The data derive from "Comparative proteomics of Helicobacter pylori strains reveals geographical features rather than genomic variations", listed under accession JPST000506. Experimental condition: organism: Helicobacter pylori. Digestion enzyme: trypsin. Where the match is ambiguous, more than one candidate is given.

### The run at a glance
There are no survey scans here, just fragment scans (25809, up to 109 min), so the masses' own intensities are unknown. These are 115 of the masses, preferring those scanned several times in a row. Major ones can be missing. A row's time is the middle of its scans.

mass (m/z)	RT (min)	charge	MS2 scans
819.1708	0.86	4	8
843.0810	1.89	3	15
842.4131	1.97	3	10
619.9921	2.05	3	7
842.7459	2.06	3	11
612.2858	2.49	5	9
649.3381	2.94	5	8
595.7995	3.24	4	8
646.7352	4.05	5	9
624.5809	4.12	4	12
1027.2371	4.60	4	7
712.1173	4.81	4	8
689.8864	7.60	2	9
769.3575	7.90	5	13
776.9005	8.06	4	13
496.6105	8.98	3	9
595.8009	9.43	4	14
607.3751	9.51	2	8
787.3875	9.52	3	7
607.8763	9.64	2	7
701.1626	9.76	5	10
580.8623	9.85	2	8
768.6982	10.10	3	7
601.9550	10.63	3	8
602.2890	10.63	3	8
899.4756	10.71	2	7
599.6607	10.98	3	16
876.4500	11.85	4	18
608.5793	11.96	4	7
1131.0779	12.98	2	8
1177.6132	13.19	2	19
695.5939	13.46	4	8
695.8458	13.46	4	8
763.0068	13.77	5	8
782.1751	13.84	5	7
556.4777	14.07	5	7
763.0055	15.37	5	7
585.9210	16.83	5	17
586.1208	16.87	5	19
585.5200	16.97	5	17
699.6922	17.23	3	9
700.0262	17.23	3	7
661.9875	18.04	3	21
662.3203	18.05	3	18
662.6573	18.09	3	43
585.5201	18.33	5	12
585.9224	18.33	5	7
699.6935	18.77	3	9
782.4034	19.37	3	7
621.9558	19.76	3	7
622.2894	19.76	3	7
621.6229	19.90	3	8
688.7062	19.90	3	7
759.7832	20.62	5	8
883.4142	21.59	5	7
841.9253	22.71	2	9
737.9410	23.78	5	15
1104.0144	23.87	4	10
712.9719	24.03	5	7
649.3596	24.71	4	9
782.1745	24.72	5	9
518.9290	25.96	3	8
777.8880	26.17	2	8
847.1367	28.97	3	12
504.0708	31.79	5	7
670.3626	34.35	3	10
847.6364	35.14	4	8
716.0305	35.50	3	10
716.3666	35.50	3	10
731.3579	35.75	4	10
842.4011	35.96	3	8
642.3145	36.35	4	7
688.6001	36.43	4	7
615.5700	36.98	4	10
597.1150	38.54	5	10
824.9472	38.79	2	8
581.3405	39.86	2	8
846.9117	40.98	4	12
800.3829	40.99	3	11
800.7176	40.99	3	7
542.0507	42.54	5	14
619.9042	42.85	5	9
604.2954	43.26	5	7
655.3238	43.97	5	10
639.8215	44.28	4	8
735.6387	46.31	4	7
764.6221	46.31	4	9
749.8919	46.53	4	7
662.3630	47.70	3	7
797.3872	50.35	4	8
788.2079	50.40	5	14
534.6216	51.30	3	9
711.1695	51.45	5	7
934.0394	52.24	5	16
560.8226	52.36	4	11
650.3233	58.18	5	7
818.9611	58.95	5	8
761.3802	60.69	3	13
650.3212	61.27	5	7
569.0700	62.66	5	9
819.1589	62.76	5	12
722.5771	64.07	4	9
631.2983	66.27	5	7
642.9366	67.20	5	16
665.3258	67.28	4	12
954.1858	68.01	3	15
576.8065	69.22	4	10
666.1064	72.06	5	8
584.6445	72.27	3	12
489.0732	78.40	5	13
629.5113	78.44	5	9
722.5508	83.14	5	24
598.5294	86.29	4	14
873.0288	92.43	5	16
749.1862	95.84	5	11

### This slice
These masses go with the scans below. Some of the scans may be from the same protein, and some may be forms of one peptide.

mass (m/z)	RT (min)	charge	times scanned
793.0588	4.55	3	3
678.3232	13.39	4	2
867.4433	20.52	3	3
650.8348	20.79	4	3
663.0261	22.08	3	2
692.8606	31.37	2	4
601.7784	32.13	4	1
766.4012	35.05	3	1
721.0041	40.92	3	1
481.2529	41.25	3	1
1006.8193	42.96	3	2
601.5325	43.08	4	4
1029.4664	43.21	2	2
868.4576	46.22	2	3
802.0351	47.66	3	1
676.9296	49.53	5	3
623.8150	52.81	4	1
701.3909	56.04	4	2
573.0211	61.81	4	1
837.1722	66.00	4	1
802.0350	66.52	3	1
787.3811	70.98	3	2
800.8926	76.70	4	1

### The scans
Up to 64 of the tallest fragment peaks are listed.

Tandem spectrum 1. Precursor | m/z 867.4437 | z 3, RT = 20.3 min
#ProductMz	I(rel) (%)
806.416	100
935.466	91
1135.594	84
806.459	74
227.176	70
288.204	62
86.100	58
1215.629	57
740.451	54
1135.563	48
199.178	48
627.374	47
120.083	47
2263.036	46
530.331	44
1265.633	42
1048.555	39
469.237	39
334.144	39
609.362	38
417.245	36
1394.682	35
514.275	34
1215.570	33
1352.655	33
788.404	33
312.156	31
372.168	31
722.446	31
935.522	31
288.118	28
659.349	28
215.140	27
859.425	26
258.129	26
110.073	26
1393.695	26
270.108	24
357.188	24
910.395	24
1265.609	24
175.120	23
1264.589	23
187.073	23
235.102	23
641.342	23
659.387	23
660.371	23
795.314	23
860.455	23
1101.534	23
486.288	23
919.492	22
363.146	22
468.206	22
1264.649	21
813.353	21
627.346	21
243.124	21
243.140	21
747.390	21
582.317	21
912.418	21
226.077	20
Likeliest peptide: LLLTGELPQNQEESLEFELELR [0.99]
Protein: a variant or close relative of Citrate synthase (gltA, P56062)
What each peak is: 935.466 is y(7), 1135.594 is y(9), 227.176 is b(2), 288.204 is y(2), 740.451 is b(7), 199.178 is a(2), 627.374 is b(6), 120.083 is F immonium, 530.331 is y(4), 1048.555 is y(8), 609.362 is b(6)-H2O, 417.245 is y(3), 722.446 is b(7)-H2O, 288.118 is internal-TGE, 1393.695 is y(11), 270.108 is internal-TGE-H2O, 175.120 is y(1), 1264.649 is y(10)

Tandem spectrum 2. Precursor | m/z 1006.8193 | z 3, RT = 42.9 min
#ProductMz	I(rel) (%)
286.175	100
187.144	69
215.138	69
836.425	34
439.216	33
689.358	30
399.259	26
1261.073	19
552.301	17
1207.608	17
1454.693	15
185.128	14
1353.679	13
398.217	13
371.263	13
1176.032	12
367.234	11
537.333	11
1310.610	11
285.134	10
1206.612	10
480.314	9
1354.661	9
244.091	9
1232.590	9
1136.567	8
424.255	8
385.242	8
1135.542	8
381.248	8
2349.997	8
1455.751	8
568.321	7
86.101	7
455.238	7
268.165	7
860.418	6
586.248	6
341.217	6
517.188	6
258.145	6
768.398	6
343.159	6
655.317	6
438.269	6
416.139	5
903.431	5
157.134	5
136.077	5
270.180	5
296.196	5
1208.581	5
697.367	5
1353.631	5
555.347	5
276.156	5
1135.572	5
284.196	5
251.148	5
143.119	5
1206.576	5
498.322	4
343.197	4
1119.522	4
Likeliest peptide: TIALVGLGDQ[Deamidated]DTYSETFAEGIFHIYEK [0.80] or anything else [0.20]
Protein: a variant or close relative of Flavodoxin (fldA, Q9ZK53), if the peptide is right
What each peak is: 286.175 is b(3), 187.144 is a(2), 215.138 is b(2), 836.425 is y(6), 439.216 is y(3), 689.358 is y(5), 399.259 is b(4), 1261.073 is y(22)++, 552.301 is y(4), 185.128 is internal-IA, 1353.679 is y(11), 398.217 is internal-IFH, 371.263 is a(4), 537.333 is b(6)-H2O, 1310.610 is y(23)++, 285.134 is internal-FH, 1206.612 is y(10), 480.314 is b(5)-H2O, 381.248 is b(4)-H2O, 455.238 is internal-GIFH, 268.165 is b(3)-H2O, 341.217 is internal-ALVG, 258.145 is y(2)-H2O, 343.159 is internal-GLGD, 157.134 is internal-IA-CO, 136.077 is Y immonium, 270.180 is internal-LVG, 555.347 is b(6), 276.156 is y(2), 1135.572 is y(9), 284.196 is internal-ALV, 251.148 is internal-HI, 498.322 is b(5)

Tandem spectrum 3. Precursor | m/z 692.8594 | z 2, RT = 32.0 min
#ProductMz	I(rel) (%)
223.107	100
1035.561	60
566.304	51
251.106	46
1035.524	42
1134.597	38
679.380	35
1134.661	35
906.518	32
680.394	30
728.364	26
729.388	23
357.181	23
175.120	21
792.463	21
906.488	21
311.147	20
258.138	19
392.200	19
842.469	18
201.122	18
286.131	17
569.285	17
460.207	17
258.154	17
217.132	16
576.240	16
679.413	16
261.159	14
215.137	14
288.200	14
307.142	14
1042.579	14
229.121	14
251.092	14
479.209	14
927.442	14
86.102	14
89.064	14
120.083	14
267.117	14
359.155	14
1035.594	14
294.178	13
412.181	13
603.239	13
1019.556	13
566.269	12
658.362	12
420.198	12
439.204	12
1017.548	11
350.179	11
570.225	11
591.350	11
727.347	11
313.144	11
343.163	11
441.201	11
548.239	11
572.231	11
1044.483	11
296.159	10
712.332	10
Likeliest peptide: SYVENILFMLR [0.99]
Protein: Citrate synthase (gltA, P56062)
What each peak is: 223.107 is a(2), 1035.561 is y(8), 566.304 is y(4), 251.106 is b(2), 679.380 is y(5), 906.518 is y(7), 175.120 is y(1), 792.463 is y(6), 392.200 is internal-LFM, 576.240 is b(5)-NH3, 288.200 is y(2), 479.209 is b(4), 120.083 is F immonium, 1017.548 is y(8)-H2O

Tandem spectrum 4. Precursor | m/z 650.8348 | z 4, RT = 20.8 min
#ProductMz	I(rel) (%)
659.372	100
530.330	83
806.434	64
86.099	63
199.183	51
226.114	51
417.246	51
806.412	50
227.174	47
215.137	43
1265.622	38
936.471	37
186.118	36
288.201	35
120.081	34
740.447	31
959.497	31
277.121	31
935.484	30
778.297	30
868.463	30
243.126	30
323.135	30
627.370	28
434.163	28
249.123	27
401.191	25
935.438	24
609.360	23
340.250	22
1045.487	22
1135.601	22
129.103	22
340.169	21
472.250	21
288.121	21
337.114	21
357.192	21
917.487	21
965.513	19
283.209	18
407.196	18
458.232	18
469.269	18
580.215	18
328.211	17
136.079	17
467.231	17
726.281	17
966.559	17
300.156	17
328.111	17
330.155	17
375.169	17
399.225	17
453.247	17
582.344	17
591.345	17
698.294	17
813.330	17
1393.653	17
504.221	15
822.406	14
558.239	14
Same neutral mass as scan 1, at another charge and at about the same time. Shared peaks include scan 1's b(2), b(6), b(7), y(2), y(3), y(4), y(7) and y(9).
Likeliest peptide: LLLTGELPQNQEESLEFELELR [0.90]
Protein: a variant or close relative of Citrate synthase (gltA, P56062)
What each peak is: 659.372 is y(5), 530.330 is y(4), 806.434 is y(6), 199.183 is a(2), 417.246 is y(3), 227.174 is b(2), 288.201 is y(2), 120.081 is F immonium, 740.447 is b(7), 935.484 is y(7), 627.370 is b(6), 609.360 is b(6)-H2O, 1135.601 is y(9), 288.121 is internal-TGE, 300.156 is internal-GEL, 453.247 is internal-LPQN

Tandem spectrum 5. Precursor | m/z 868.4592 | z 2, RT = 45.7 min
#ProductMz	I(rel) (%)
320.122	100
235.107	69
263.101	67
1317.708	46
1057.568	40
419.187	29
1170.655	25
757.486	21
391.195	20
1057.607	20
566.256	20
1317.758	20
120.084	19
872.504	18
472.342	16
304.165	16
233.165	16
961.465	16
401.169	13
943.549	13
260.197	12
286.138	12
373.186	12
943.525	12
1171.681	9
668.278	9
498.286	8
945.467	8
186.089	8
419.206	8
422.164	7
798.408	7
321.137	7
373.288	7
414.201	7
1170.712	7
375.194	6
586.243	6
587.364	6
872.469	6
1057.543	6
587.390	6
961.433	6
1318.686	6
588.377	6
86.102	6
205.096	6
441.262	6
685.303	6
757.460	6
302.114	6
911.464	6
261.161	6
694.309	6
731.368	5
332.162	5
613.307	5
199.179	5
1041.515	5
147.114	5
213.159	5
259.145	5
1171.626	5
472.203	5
Likeliest peptide: DFGVFINADGIDVLIK [0.99]
Protein: Small ribosomal subunit protein bS1 (rpsA, P56008)
What each peak is: 320.122 is b(3), 235.107 is a(2), 263.101 is b(2), 419.187 is b(4), 1170.655 is y(11), 757.486 is y(7), 391.195 is a(4), 1057.607 is y(10), 566.256 is b(5), 1317.758 is y(12), 120.084 is F immonium, 872.504 is y(8), 472.342 is y(4), 304.165 is internal-FGV, 233.165 is internal-FI-CO, 943.549 is y(9), 260.197 is y(2), 286.138 is internal-DGI, 186.089 is internal-NA, 373.288 is y(3), 961.433 is b(9)-H2O, 205.096 is internal-FG, 302.114 is b(3)-H2O, 261.161 is internal-FI, 147.114 is y(1), 213.159 is internal-VL

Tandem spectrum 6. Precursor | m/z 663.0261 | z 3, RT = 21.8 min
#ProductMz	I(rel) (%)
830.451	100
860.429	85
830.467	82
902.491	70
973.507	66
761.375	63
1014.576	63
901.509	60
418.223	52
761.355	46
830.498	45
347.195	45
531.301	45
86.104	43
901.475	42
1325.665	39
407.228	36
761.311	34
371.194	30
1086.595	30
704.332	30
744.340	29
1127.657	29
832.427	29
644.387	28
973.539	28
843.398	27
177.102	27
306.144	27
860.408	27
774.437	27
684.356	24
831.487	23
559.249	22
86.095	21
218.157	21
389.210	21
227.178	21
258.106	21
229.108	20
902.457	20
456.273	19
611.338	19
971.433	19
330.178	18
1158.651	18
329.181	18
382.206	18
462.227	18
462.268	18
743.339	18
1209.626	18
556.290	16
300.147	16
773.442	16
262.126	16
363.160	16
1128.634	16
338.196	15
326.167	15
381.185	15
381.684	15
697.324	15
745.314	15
Likeliest peptide: [Carbamidomethyl]-FTGVGGQGVLLAGEILAEAK [0.45] or anything else [0.55]
Protein: 2-oxoglutarate-acceptor oxidoreductase subunitOorC (HPATCC43504_00788, A0AAD1DCR5), if the peptide is right
What each peak is: 860.429 is b(9), 830.467 is y(8), 973.507 is b(10), 1014.576 is y(10), 901.509 is y(9), 418.223 is y(4), 761.355 is b(8), 347.195 is y(3), 1325.665 is b(14)-H2O, 407.228 is y(8)-NH3++, 371.194 is internal-LAGE, 1086.595 is b(11), 704.332 is b(7), 744.340 is b(8)-NH3, 1127.657 is y(11), 832.427 is a(9), 644.387 is y(6), 843.398 is b(9)-NH3, 177.102 is a(1), 306.144 is b(2), 86.095 is L/I immonium, 258.106 is internal-AGE, 329.181 is y(3)-H2O, 462.227 is b(4), 743.339 is b(8)-H2O, 773.442 is y(7), 363.160 is b(3)

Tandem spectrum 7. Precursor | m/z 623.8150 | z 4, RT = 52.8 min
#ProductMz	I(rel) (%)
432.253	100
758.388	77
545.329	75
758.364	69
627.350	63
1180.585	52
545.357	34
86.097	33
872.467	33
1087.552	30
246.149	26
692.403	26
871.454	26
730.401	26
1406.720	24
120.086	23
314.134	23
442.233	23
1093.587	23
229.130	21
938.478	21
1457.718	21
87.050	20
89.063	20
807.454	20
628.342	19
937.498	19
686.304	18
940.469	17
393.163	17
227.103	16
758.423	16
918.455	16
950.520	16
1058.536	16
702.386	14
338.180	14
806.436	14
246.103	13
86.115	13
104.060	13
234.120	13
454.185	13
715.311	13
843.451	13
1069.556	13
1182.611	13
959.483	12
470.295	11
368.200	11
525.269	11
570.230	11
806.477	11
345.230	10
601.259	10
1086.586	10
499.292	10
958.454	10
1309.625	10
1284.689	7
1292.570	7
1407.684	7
Likeliest peptide: DRLLEMISQPESGVMNFLSVAR [0.90]
Protein: a variant or close relative of DUF5644 domain-containing protein (F7218_01720, A0A7K1NYY0)
What each peak is: 432.253 is y(4), 758.388 is b(6), 627.350 is b(5), 1180.585 is y(21)-NH3++, 86.097 is L/I immonium, 692.403 is y(6), 871.454 is b(7), 1406.720 is y(13), 314.134 is internal-PES, 1093.587 is y(10), 229.130 is y(2)-NH3, 937.498 is y(8), 393.163 is internal-MNF, 806.436 is y(7), 1069.556 is b(9)-NH3, 345.230 is y(3)

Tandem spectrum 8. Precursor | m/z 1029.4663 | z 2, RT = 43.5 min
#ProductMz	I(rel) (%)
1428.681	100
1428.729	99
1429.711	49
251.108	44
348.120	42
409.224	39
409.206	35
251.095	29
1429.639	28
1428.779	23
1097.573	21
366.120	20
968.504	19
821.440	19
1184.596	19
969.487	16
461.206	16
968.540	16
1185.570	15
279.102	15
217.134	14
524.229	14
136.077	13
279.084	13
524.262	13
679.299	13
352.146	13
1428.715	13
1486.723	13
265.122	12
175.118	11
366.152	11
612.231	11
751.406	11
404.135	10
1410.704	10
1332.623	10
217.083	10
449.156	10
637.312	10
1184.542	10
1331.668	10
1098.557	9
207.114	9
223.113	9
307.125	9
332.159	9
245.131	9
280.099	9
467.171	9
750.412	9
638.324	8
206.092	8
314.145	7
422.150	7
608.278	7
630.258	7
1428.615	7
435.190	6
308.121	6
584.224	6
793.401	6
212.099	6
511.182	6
Likeliest peptide: DYSYTPFSEFALIDAYR [0.99]
Protein: Tetratricopeptide repeat protein (HGK51_06095, A0ABD7CEC8)
What each peak is: 348.120 is b(3)-H2O, 409.224 is y(3), 1097.573 is y(9), 968.504 is y(8), 821.440 is y(7), 1184.596 is y(10), 461.206 is internal-PFSE, 279.102 is b(2), 136.077 is Y immonium, 1428.715 is y(12), 175.118 is y(1), 612.231 is b(5)-H2O, 1410.704 is y(12)-H2O, 1331.668 is y(11), 332.159 is internal-PFS, 750.412 is y(6), 435.190 is internal-SEFA, 511.182 is b(4)-H2O

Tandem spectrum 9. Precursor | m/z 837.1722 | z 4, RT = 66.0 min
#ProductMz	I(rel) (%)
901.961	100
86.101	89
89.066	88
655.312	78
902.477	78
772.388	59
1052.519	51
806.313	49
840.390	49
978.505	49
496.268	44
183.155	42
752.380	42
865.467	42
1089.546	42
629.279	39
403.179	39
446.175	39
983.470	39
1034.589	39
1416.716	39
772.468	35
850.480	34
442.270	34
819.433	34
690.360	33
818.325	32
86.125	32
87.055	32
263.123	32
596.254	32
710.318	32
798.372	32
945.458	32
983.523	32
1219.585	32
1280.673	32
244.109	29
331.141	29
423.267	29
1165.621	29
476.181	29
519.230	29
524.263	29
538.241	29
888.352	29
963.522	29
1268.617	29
Likeliest peptide: KTFDYPILSSDLYPFAAHNMAIVVNDYLK [0.90]
Protein: a variant or close relative of Tol-Pal system protein TolB (tolB, O25751)
What each peak is: 901.961 is y(16)++, 655.312 is b(5), 772.388 is b(13)++, 1034.589 is y(9), 1416.716 is y(12), 850.480 is y(7), 87.055 is N immonium, 423.267 is y(3), 1165.621 is y(10), 524.263 is internal-PFAAH

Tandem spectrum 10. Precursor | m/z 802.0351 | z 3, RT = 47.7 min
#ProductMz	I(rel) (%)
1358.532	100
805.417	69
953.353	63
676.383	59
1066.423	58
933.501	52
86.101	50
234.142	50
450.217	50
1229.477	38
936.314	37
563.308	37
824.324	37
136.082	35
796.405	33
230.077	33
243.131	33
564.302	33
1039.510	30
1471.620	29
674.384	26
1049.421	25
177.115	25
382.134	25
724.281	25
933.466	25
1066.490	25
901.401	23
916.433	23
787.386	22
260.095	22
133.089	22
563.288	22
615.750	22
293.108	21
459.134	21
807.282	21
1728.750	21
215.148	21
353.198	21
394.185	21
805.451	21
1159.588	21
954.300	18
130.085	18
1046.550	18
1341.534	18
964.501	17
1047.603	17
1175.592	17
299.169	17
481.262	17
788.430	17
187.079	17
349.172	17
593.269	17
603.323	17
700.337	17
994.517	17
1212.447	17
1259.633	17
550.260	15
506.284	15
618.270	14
Likeliest peptide: NDDNIDHEIYELQEILTN[Deamidated]SK [0.99]
Protein: DUF5644 domain-containing protein (F7218_01720, A0A7K1NYY0)
What each peak is: 1358.532 is b(11), 805.417 is y(7), 953.353 is b(8), 676.383 is y(6), 1066.423 is b(9), 933.501 is y(8), 234.142 is y(2), 450.217 is y(4), 1229.477 is b(10), 936.314 is b(8)-NH3, 563.308 is y(5), 824.324 is b(7), 230.077 is b(2), 243.131 is internal-EI, 1471.620 is b(12), 1049.421 is b(9)-NH3, 382.134 is internal-DHE, 807.282 is b(7)-NH3, 1728.750 is b(14), 130.085 is y(1)-NH3, 1046.550 is y(9), 1341.534 is b(11)-NH3, 964.501 is y(16)-H2O++, 1175.592 is y(10), 349.172 is y(3)

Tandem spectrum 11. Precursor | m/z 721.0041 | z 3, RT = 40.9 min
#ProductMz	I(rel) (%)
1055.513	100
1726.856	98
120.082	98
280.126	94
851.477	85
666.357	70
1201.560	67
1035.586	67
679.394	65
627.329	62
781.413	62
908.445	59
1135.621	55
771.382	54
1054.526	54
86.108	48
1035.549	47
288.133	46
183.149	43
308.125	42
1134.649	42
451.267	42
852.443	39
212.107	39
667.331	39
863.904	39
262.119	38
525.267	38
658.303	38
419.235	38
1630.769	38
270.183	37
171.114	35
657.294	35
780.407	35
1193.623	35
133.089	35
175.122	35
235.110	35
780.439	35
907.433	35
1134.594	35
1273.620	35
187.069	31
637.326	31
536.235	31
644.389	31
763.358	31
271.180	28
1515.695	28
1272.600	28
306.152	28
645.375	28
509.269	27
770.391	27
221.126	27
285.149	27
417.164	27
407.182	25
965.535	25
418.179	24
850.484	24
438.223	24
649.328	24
Likeliest peptide: EGFTPLENAFFHITYSMR as its M+1 isotope [0.80] or EGFTPLEN[Deamidated]AFFHITYSMR [0.05]
The 1 Da shift has two readings: isotope or deamidation.
Protein: Tetratricopeptide repeat protein (HGK51_06095, A0ABD7CEC8)
What each peak is, taking the likeliest candidate: 120.082 is F immonium, 1201.560 is y(9), 1054.526 is y(8), 658.303 is y(5) M+1, 657.294 is y(5), 175.122 is y(1), 907.433 is y(7), 187.069 is b(2), 1515.695 is y(12), 1272.600 is y(10), 306.152 is y(2), 770.391 is y(6), 417.164 is b(4)-H2O

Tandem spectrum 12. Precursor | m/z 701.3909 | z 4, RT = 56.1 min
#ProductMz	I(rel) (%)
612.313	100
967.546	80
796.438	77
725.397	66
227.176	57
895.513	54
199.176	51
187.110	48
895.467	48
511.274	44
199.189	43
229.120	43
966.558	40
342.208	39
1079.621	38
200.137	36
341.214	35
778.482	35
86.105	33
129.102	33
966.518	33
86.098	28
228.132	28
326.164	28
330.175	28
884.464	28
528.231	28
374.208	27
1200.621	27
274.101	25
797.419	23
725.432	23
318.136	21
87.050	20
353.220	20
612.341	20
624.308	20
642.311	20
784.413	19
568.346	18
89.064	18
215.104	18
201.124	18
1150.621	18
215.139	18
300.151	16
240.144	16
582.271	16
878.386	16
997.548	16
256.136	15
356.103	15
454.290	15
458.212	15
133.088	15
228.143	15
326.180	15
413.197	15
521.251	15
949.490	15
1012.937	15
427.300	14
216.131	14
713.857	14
Likeliest peptide: LLNITSEIKPLDISDAIAVAITHAQR [0.90]
Protein: Crossover junction endodeoxyribonuclease RuvC (ruvC, O25544)
What each peak is: 612.313 is y(5), 796.438 is y(7), 725.397 is y(6), 227.176 is b(2), 895.513 is y(8), 199.176 is a(2), 511.274 is y(4), 966.558 is y(9), 1079.621 is y(10), 341.214 is b(3), 86.098 is L/I immonium, 374.208 is y(3), 274.101 is internal-SDA, 300.151 is internal-DAI, 256.136 is y(4)++, 454.290 is b(4)

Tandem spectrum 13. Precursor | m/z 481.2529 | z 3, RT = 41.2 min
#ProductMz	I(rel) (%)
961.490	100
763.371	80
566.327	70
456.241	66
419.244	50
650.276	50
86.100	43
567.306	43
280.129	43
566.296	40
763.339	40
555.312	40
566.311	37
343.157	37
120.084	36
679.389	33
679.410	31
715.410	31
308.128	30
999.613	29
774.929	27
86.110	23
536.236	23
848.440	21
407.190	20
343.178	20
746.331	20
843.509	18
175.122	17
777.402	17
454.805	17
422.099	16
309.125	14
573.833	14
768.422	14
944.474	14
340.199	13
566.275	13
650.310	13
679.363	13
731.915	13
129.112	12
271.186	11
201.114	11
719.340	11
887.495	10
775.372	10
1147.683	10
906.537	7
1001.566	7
Likeliest peptide: [Carbamidomethyl]-SYVENILFMLR [0.35] or anything else [0.65]
Protein: Citrate synthase (gltA, P56062), if the peptide is right
What each peak is: 763.371 is b(6), 419.244 is y(3), 650.276 is b(5), 280.129 is a(2), 566.311 is y(4), 679.389 is y(5), 308.128 is b(2), 536.236 is b(4), 407.190 is b(3), 746.331 is b(6)-NH3, 175.122 is y(1), 340.199 is y(5)++, 129.112 is R immonium, 906.537 is y(7)

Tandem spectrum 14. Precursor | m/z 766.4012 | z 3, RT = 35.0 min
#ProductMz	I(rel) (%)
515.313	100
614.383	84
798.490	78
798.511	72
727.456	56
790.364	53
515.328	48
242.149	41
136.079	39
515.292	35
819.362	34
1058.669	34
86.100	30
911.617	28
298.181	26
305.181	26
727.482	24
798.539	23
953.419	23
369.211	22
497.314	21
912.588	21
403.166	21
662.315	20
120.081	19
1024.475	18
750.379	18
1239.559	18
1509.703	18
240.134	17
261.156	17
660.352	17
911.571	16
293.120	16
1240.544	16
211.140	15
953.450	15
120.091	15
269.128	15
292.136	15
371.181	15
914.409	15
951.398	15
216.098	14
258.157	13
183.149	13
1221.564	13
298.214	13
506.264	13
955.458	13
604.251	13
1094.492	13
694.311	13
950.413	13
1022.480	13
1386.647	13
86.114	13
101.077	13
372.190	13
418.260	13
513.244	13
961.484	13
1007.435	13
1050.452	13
Likeliest peptide: LQEYQQYASQFLALVPLSAK [0.99]
Protein: GTPase Era (era, A0A7K1P1T8)
What each peak is: 515.313 is y(5), 614.383 is y(6), 798.511 is y(8), 790.364 is b(6), 242.149 is b(2), 1058.669 is y(10), 305.181 is y(3), 727.482 is y(7), 369.211 is internal-PLSA, 497.314 is y(5)-H2O, 662.315 is b(5), 120.081 is F immonium, 1024.475 is b(8), 1239.559 is b(10), 953.450 is b(7), 1221.564 is b(10)-H2O, 298.214 is internal-LAL, 1094.492 is b(9)-NH3, 1386.647 is b(11), 418.260 is y(4), 1007.435 is b(8)-NH3

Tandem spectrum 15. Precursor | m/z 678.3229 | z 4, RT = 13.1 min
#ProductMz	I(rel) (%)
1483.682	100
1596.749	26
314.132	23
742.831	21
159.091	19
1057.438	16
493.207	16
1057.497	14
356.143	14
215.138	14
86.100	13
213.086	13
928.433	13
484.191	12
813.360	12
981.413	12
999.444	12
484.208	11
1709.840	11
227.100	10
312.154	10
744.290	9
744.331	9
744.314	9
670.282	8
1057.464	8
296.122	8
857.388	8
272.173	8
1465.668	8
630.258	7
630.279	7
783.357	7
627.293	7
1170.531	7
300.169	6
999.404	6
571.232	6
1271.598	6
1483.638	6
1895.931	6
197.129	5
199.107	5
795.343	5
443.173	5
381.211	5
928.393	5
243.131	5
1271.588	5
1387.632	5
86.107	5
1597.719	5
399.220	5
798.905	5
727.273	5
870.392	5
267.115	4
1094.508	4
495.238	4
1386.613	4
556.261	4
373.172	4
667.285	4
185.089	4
Likeliest peptide: not identified

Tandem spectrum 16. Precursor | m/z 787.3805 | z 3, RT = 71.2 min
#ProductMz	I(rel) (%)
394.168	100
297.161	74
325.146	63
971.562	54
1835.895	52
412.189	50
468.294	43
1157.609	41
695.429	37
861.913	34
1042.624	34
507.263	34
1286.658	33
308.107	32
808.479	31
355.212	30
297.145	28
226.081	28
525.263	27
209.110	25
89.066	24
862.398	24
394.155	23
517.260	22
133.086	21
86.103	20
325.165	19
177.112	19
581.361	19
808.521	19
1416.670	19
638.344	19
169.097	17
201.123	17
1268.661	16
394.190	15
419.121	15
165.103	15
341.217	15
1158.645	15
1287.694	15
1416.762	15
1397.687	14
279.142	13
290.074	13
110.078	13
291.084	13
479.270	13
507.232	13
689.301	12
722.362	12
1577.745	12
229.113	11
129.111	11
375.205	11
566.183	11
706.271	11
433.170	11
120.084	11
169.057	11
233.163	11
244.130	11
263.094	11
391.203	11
Likeliest peptide: AN[Ammonia-loss]GVSLIFC[Carbamidomethyl]EEDAYLNILHAK [0.70] or anything else [0.30]
Protein: DUF5644 domain-containing protein (F7218_01720, A0A7K1NYY0), if the peptide is right
What each peak is: 394.168 is b(5)-H2O, 325.146 is b(4), 971.562 is y(8), 1835.895 is y(15), 412.189 is b(5), 468.294 is y(4), 1157.609 is y(10), 695.429 is y(6), 861.913 is y(14)++, 1042.624 is y(9), 507.263 is b(6)-H2O, 1286.658 is y(11), 308.107 is internal-FC[Carbamidomethyl], 355.212 is y(3), 226.081 is b(3), 525.263 is b(6), 638.344 is b(7), 201.123 is y(2)-NH3, 1268.661 is y(11)-H2O, 419.121 is internal-C[Carbamidomethyl]EE, 341.217 is internal-LNI, 1397.687 is y(12)-H2O, 244.130 is internal-GVS

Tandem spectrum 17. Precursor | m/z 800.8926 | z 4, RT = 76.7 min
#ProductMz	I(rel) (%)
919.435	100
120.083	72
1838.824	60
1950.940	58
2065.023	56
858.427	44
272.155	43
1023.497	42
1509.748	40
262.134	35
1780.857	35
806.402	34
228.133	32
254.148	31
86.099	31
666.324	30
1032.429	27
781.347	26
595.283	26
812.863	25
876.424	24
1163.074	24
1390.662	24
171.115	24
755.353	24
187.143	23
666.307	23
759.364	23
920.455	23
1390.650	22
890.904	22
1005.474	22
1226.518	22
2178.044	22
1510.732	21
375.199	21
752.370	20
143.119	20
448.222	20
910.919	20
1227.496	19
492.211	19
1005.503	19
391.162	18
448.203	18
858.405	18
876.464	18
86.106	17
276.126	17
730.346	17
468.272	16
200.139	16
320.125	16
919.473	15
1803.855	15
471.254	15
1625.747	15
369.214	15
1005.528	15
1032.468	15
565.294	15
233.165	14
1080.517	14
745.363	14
Likeliest peptide: VATLTDFGAFLNLGGVDGLLH[Carbamidomethyl]NHDAFWDK [0.75] or VATLTDFGAFLNLGGVDGLLHNH[Carbamidomethyl]DAFWDK [0.15]
Localization is not certain.
Protein: Small ribosomal subunit protein bS1 (rpsA, P56008)
What each peak is, taking the likeliest candidate: 919.435 is y(16)++, 120.083 is F immonium, 1950.940 is y(17), 2065.023 is y(18), 858.427 is b(9)-H2O, 1023.497 is b(10), 1509.748 is y(12), 1780.857 is y(15), 228.133 is internal-LN, 254.148 is b(3)-H2O, 86.099 is L/I immonium, 666.324 is y(5), 781.347 is y(6), 595.283 is y(4), 812.863 is y(13)++, 1163.074 is y(20)++, 171.115 is b(2), 755.353 is y(12)++, 1226.518 is y(9), 2178.044 is y(19), 143.119 is a(2), 448.222 is y(3), 910.919 is y(16)-NH3++, 1005.503 is b(10)-H2O, 391.162 is internal-DFGA, 876.464 is b(9), 200.139 is internal-LN-CO, 320.125 is internal-DFG, 1032.468 is y(8), 1080.517 is y(19)-H2O++

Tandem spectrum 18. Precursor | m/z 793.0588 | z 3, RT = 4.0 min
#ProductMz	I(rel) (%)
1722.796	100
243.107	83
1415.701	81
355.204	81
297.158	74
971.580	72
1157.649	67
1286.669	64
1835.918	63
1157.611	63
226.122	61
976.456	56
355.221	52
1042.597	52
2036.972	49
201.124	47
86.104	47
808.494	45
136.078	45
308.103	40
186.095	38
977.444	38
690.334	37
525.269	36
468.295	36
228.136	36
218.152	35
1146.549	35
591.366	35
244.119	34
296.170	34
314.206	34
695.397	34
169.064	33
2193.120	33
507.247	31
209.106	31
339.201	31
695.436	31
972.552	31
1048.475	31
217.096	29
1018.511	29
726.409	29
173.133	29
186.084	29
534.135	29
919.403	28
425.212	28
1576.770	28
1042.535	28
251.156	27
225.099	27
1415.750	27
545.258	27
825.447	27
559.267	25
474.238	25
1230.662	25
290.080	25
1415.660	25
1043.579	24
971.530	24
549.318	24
Likeliest peptide: ANGVSLIFC[Carbamidomethyl]EEDAYLNILHAK [0.99]
Protein: DUF5644 domain-containing protein (F7218_01720, A0A7K1NYY0)
What each peak is: 1722.796 is y(14), 243.107 is b(3), 1415.701 is y(12), 355.204 is y(3), 971.580 is y(8), 1157.649 is y(10), 1286.669 is y(11), 1835.918 is y(15), 1042.597 is y(9), 201.124 is y(2)-NH3, 808.494 is y(7), 136.078 is Y immonium, 525.269 is b(6)-NH3, 468.295 is y(4), 218.152 is y(2), 314.206 is internal-SLI, 169.064 is b(2)-NH3, 1018.511 is y(17)++, 186.084 is b(2), 225.099 is b(3)-H2O

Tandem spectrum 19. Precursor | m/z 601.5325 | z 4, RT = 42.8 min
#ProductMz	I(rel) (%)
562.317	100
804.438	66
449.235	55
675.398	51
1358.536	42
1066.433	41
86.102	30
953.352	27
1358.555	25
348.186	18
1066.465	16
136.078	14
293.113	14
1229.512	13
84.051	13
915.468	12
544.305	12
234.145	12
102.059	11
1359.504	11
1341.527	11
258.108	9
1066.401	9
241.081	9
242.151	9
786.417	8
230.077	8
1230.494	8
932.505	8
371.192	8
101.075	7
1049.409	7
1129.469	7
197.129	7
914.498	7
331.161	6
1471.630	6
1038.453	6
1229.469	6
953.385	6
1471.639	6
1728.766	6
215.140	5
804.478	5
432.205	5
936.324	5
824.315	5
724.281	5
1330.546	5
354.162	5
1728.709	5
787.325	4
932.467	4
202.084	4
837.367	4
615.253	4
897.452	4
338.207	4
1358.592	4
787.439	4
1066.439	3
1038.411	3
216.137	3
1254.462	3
Against scan 10, the neutral mass is about 0.98 Da lighter. The peaks in common include that scan's b(2), b(7), b(8), b(9), b(11), b(12) and y(2). Moved by the same mass: that scan's y(3) to 348.186, y(4) to 449.235, y(5) to 562.317, y(6) to 675.398, y(7) to 804.438.
Likeliest peptide: NDDNIDHEIYELQEILTNSK [0.99]
Protein: DUF5644 domain-containing protein (F7218_01720, A0A7K1NYY0)
What each peak is: 562.317 is y(5), 804.438 is y(7), 449.235 is y(4), 675.398 is y(6), 953.352 is b(8), 1358.555 is b(11), 348.186 is y(3), 136.078 is Y immonium, 293.113 is internal-YE, 1229.512 is b(10), 915.468 is y(8)-NH3, 544.305 is y(5)-H2O, 234.145 is y(2), 1341.527 is b(11)-NH3, 258.108 is internal-QE, 242.151 is internal-LQ, 230.077 is b(2), 932.505 is y(8), 371.192 is internal-ELQ, 1049.409 is b(9)-NH3, 197.129 is internal-LT-H2O, 914.498 is y(8)-H2O, 331.161 is y(3)-NH3, 1471.630 is b(12), 1038.453 is a(9), 215.140 is internal-LT, 432.205 is y(4)-NH3, 936.324 is b(8)-NH3, 824.315 is b(7), 1330.546 is a(11), 1728.709 is b(14), 202.084 is a(2), 615.253 is b(10)++, 338.207 is y(6)++, 1066.439 is b(9), 216.137 is y(2)-H2O

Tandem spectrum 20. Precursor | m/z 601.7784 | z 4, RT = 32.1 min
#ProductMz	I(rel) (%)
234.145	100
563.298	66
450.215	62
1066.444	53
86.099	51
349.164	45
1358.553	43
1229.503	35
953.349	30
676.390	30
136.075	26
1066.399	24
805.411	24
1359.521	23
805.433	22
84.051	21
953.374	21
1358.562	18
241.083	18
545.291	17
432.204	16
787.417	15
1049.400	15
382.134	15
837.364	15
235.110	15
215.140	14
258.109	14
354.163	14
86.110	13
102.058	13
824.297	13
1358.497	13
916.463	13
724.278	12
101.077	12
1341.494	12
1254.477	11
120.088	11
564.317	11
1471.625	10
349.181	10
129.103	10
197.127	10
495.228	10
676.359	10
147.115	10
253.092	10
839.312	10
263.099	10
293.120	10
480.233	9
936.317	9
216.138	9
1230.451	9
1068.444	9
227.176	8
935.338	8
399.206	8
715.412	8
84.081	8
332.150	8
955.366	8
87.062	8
Same neutral mass as scan 10, in a different charge state, but 16 min earlier. Recurring here: scan 10's b(10), b(11), b(12), y(2), y(4), y(5), y(6) and y(7).
Likeliest peptide: NDDNIDHEIYELQEILTN[Deamidated]SK [0.98]
Protein: DUF5644 domain-containing protein (F7218_01720, A0A7K1NYY0)
What each peak is: 234.145 is y(2), 563.298 is y(5), 450.215 is y(4), 1066.444 is b(9), 86.099 is L/I immonium, 1358.553 is b(11), 1229.503 is b(10), 953.349 is b(8), 676.390 is y(6), 136.075 is Y immonium, 805.433 is y(7), 545.291 is y(5)-H2O, 432.204 is y(4)-H2O, 787.417 is y(7)-H2O, 1049.400 is b(9)-NH3, 382.134 is internal-DHE, 215.140 is internal-LT, 258.109 is internal-QE, 916.463 is y(8)-NH3, 1471.625 is b(12), 129.103 is y(1)-H2O, 197.127 is internal-LT-H2O, 147.115 is y(1), 253.092 is internal-DH, 936.317 is b(8)-NH3, 216.138 is y(2)-H2O, 227.176 is internal-IL, 935.338 is b(8)-H2O, 84.081 is K-NH3 immonium, 332.150 is y(3)-NH3

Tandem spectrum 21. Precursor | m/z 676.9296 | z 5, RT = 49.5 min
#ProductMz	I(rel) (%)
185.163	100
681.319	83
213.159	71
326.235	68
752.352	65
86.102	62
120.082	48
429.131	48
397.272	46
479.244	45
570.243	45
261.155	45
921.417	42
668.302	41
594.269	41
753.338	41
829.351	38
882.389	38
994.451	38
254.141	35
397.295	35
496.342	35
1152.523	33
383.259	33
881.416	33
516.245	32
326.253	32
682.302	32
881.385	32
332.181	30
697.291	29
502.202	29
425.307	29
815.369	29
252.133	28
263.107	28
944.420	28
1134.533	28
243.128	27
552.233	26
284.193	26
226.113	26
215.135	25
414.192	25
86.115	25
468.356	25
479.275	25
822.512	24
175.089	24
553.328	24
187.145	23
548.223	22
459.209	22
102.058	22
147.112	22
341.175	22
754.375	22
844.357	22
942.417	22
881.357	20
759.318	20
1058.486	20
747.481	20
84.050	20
Likeliest peptide: VILVAPTAGAGDLQTDWEDFLGTLESSDFANK [0.60] or anything else [0.40]
Protein: a variant or close relative of Flavodoxin (fldA, Q9ZK53), if the peptide is right
What each peak is: 185.163 is a(2), 681.319 is y(6), 213.159 is b(2), 120.082 is F immonium, 261.155 is y(2), 921.417 is y(16)-NH3++, 496.342 is b(5), 425.307 is b(4), 468.356 is a(5), 822.512 is b(9), 147.112 is y(1), 747.481 is b(8)-H2O

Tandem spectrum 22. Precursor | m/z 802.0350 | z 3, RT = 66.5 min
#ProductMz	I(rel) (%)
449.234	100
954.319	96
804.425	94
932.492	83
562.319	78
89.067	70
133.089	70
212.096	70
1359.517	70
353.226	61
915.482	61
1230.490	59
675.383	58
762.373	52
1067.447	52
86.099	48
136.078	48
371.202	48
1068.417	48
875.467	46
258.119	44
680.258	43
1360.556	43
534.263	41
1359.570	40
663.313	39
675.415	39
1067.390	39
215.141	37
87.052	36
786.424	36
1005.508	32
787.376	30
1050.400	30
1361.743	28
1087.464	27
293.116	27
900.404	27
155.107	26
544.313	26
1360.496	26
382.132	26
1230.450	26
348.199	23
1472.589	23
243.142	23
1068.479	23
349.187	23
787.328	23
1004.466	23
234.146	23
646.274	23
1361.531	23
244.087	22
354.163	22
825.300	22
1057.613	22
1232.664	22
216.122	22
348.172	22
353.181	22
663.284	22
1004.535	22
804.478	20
Relative to scan 19, the neutral mass is about 0.98 Da heavier. Shared peaks include scan 19's y(2), y(4), y(5) and y(8). Shifted by that mass: that scan's b(7) to 825.300, b(10) to 1230.490, b(11) to 1359.517, b(12) to 1472.589.
Likeliest peptide: N[Deamidated]DDNIDHEIYELQEILTNSK [0.55] or NDDN[Deamidated]IDHEIYELQEILTNSK [0.35] or anything else [0.10]
Localization is not certain.
Protein: DUF5644 domain-containing protein (F7218_01720, A0A7K1NYY0)
What each peak is, taking the likeliest candidate: 449.234 is y(4), 932.492 is y(8), 562.319 is y(5), 1359.517 is b(11), 915.482 is y(8)-NH3, 1230.490 is b(10), 1067.447 is b(9), 86.099 is L/I immonium, 136.078 is Y immonium, 680.258 is b(11)++, 675.415 is y(6), 786.424 is y(7)-H2O, 1050.400 is b(9)-NH3, 544.313 is y(5)-H2O, 382.132 is internal-DHE, 1472.589 is b(12), 234.146 is y(2), 825.300 is b(7)

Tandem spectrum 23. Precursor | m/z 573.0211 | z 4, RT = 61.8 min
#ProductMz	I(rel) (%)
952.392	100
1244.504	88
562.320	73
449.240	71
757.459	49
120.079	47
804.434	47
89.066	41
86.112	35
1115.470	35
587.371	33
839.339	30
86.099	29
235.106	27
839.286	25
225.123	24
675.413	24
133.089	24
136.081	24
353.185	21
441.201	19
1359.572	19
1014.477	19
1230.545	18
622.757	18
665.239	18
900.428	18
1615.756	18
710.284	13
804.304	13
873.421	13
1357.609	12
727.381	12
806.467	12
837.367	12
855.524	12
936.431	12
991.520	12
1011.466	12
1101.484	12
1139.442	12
Relative to scan 19, the neutral mass is about 114.05 Da lighter. Recurring here: that scan's y(4), y(5), y(6) and y(7). Moved by the same mass: that scan's b(7) to 710.284 (b(6) here), b(9) to 952.392 (b(8) here), b(10) to 1115.470 (b(9) here), b(11) to 1244.504 (b(10) here), b(12) to 1357.609 (b(11) here).
Likeliest peptide: DDNIDHEIYELQEILTNSK [0.99]
Protein: DUF5644 domain-containing protein (F7218_01720, A0A7K1NYY0)
What each peak is: 952.392 is b(8), 1244.504 is b(10), 562.320 is y(5), 449.240 is y(4), 804.434 is y(7), 1115.470 is b(9), 86.099 is L/I immonium, 225.123 is y(4)++, 675.413 is y(6), 622.757 is b(10)++, 710.284 is b(6), 1357.609 is b(11)

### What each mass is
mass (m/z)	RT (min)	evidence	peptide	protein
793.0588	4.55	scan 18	ANGVSLIFC[Carbamidomethyl]EEDAYLNILHAK	DUF5644 domain-containing protein (A0A7K1NYY0)
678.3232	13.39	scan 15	unknown	-
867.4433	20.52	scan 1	LLLTGELPQNQEESLEFELELR	a variant or close relative of gltA
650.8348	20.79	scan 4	LLLTGELPQNQEESLEFELELR	a variant or close relative of gltA
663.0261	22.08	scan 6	[Carbamidomethyl]-FTGVGGQGVLLAGEILAEAK (only a guess)	2-oxoglutarate-acceptor oxidoreductase subunitOorC (A0AAD1DCR5), if the peptide is right
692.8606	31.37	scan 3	SYVENILFMLR	gltA
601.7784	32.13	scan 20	NDDNIDHEIYELQEILTN[Deamidated]SK	DUF5644 domain-containing protein (A0A7K1NYY0)
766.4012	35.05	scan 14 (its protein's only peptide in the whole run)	LQEYQQYASQFLALVPLSAK	era (rests on one peptide)
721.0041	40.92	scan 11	EGFTPLENAFFHITYSMR as its M+1 isotope (uncertain)	Tetratricopeptide repeat protein (A0ABD7CEC8)
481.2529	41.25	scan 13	[Carbamidomethyl]-SYVENILFMLR (only a guess)	gltA, if the peptide is right
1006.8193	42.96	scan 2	TIALVGLGDQ[Deamidated]DTYSETFAEGIFHIYEK (uncertain)	a variant or close relative of fldA, if the peptide is right
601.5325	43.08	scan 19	NDDNIDHEIYELQEILTNSK	DUF5644 domain-containing protein (A0A7K1NYY0)
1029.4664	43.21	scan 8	DYSYTPFSEFALIDAYR	Tetratricopeptide repeat protein (A0ABD7CEC8)
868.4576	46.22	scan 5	DFGVFINADGIDVLIK	rpsA
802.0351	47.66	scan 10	NDDNIDHEIYELQEILTN[Deamidated]SK	DUF5644 domain-containing protein (A0A7K1NYY0)
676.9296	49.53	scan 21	VILVAPTAGAGDLQTDWEDFLGTLESSDFANK (uncertain)	a variant or close relative of fldA, if the peptide is right
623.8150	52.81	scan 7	DRLLEMISQPESGVMNFLSVAR	a variant or close relative of DUF5644 domain-containing protein (A0A7K1NYY0)
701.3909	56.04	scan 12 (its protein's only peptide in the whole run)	LLNITSEIKPLDISDAIAVAITHAQR	ruvC (rests on one peptide)
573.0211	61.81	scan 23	DDNIDHEIYELQEILTNSK	DUF5644 domain-containing protein (A0A7K1NYY0)
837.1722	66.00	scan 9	KTFDYPILSSDLYPFAAHNMAIVVNDYLK	a variant or close relative of tolB
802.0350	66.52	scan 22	N[Deamidated]DDNIDHEIYELQEILTNSK (site uncertain)	DUF5644 domain-containing protein (A0A7K1NYY0)
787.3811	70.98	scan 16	AN[Ammonia-loss]GVSLIFC[Carbamidomethyl]EEDAYLNILHAK (uncertain)	DUF5644 domain-containing protein (A0A7K1NYY0), if the peptide is right
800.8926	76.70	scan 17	VATLTDFGAFLNLGGVDGLLH[Carbamidomethyl]NHDAFWDK (site uncertain)	rpsA

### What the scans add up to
- Scans 1, 3 and 4: 2 peptides of Citrate synthase (gltA, P56062) or of its close relatives. Scan 13 may belong here too.
- Scans 5 and 17: 2 peptides of Small ribosomal subunit protein bS1 (rpsA, P56008). These scans cover residues 383-411 and 473-488 of its 556 residues.
- Scans 7, 10, 18, 19, 20, 22 and 23: 4 peptides of DUF5644 domain-containing protein (F7218_01720, A0A7K1NYY0) or of its close relatives. Scan 16 may belong here too.
- Scans 8 and 11: 2 peptides of Tetratricopeptide repeat protein (HGK51_06095, A0ABD7CEC8). These scans cover residues 84-101 and 707-723 of its 803 residues.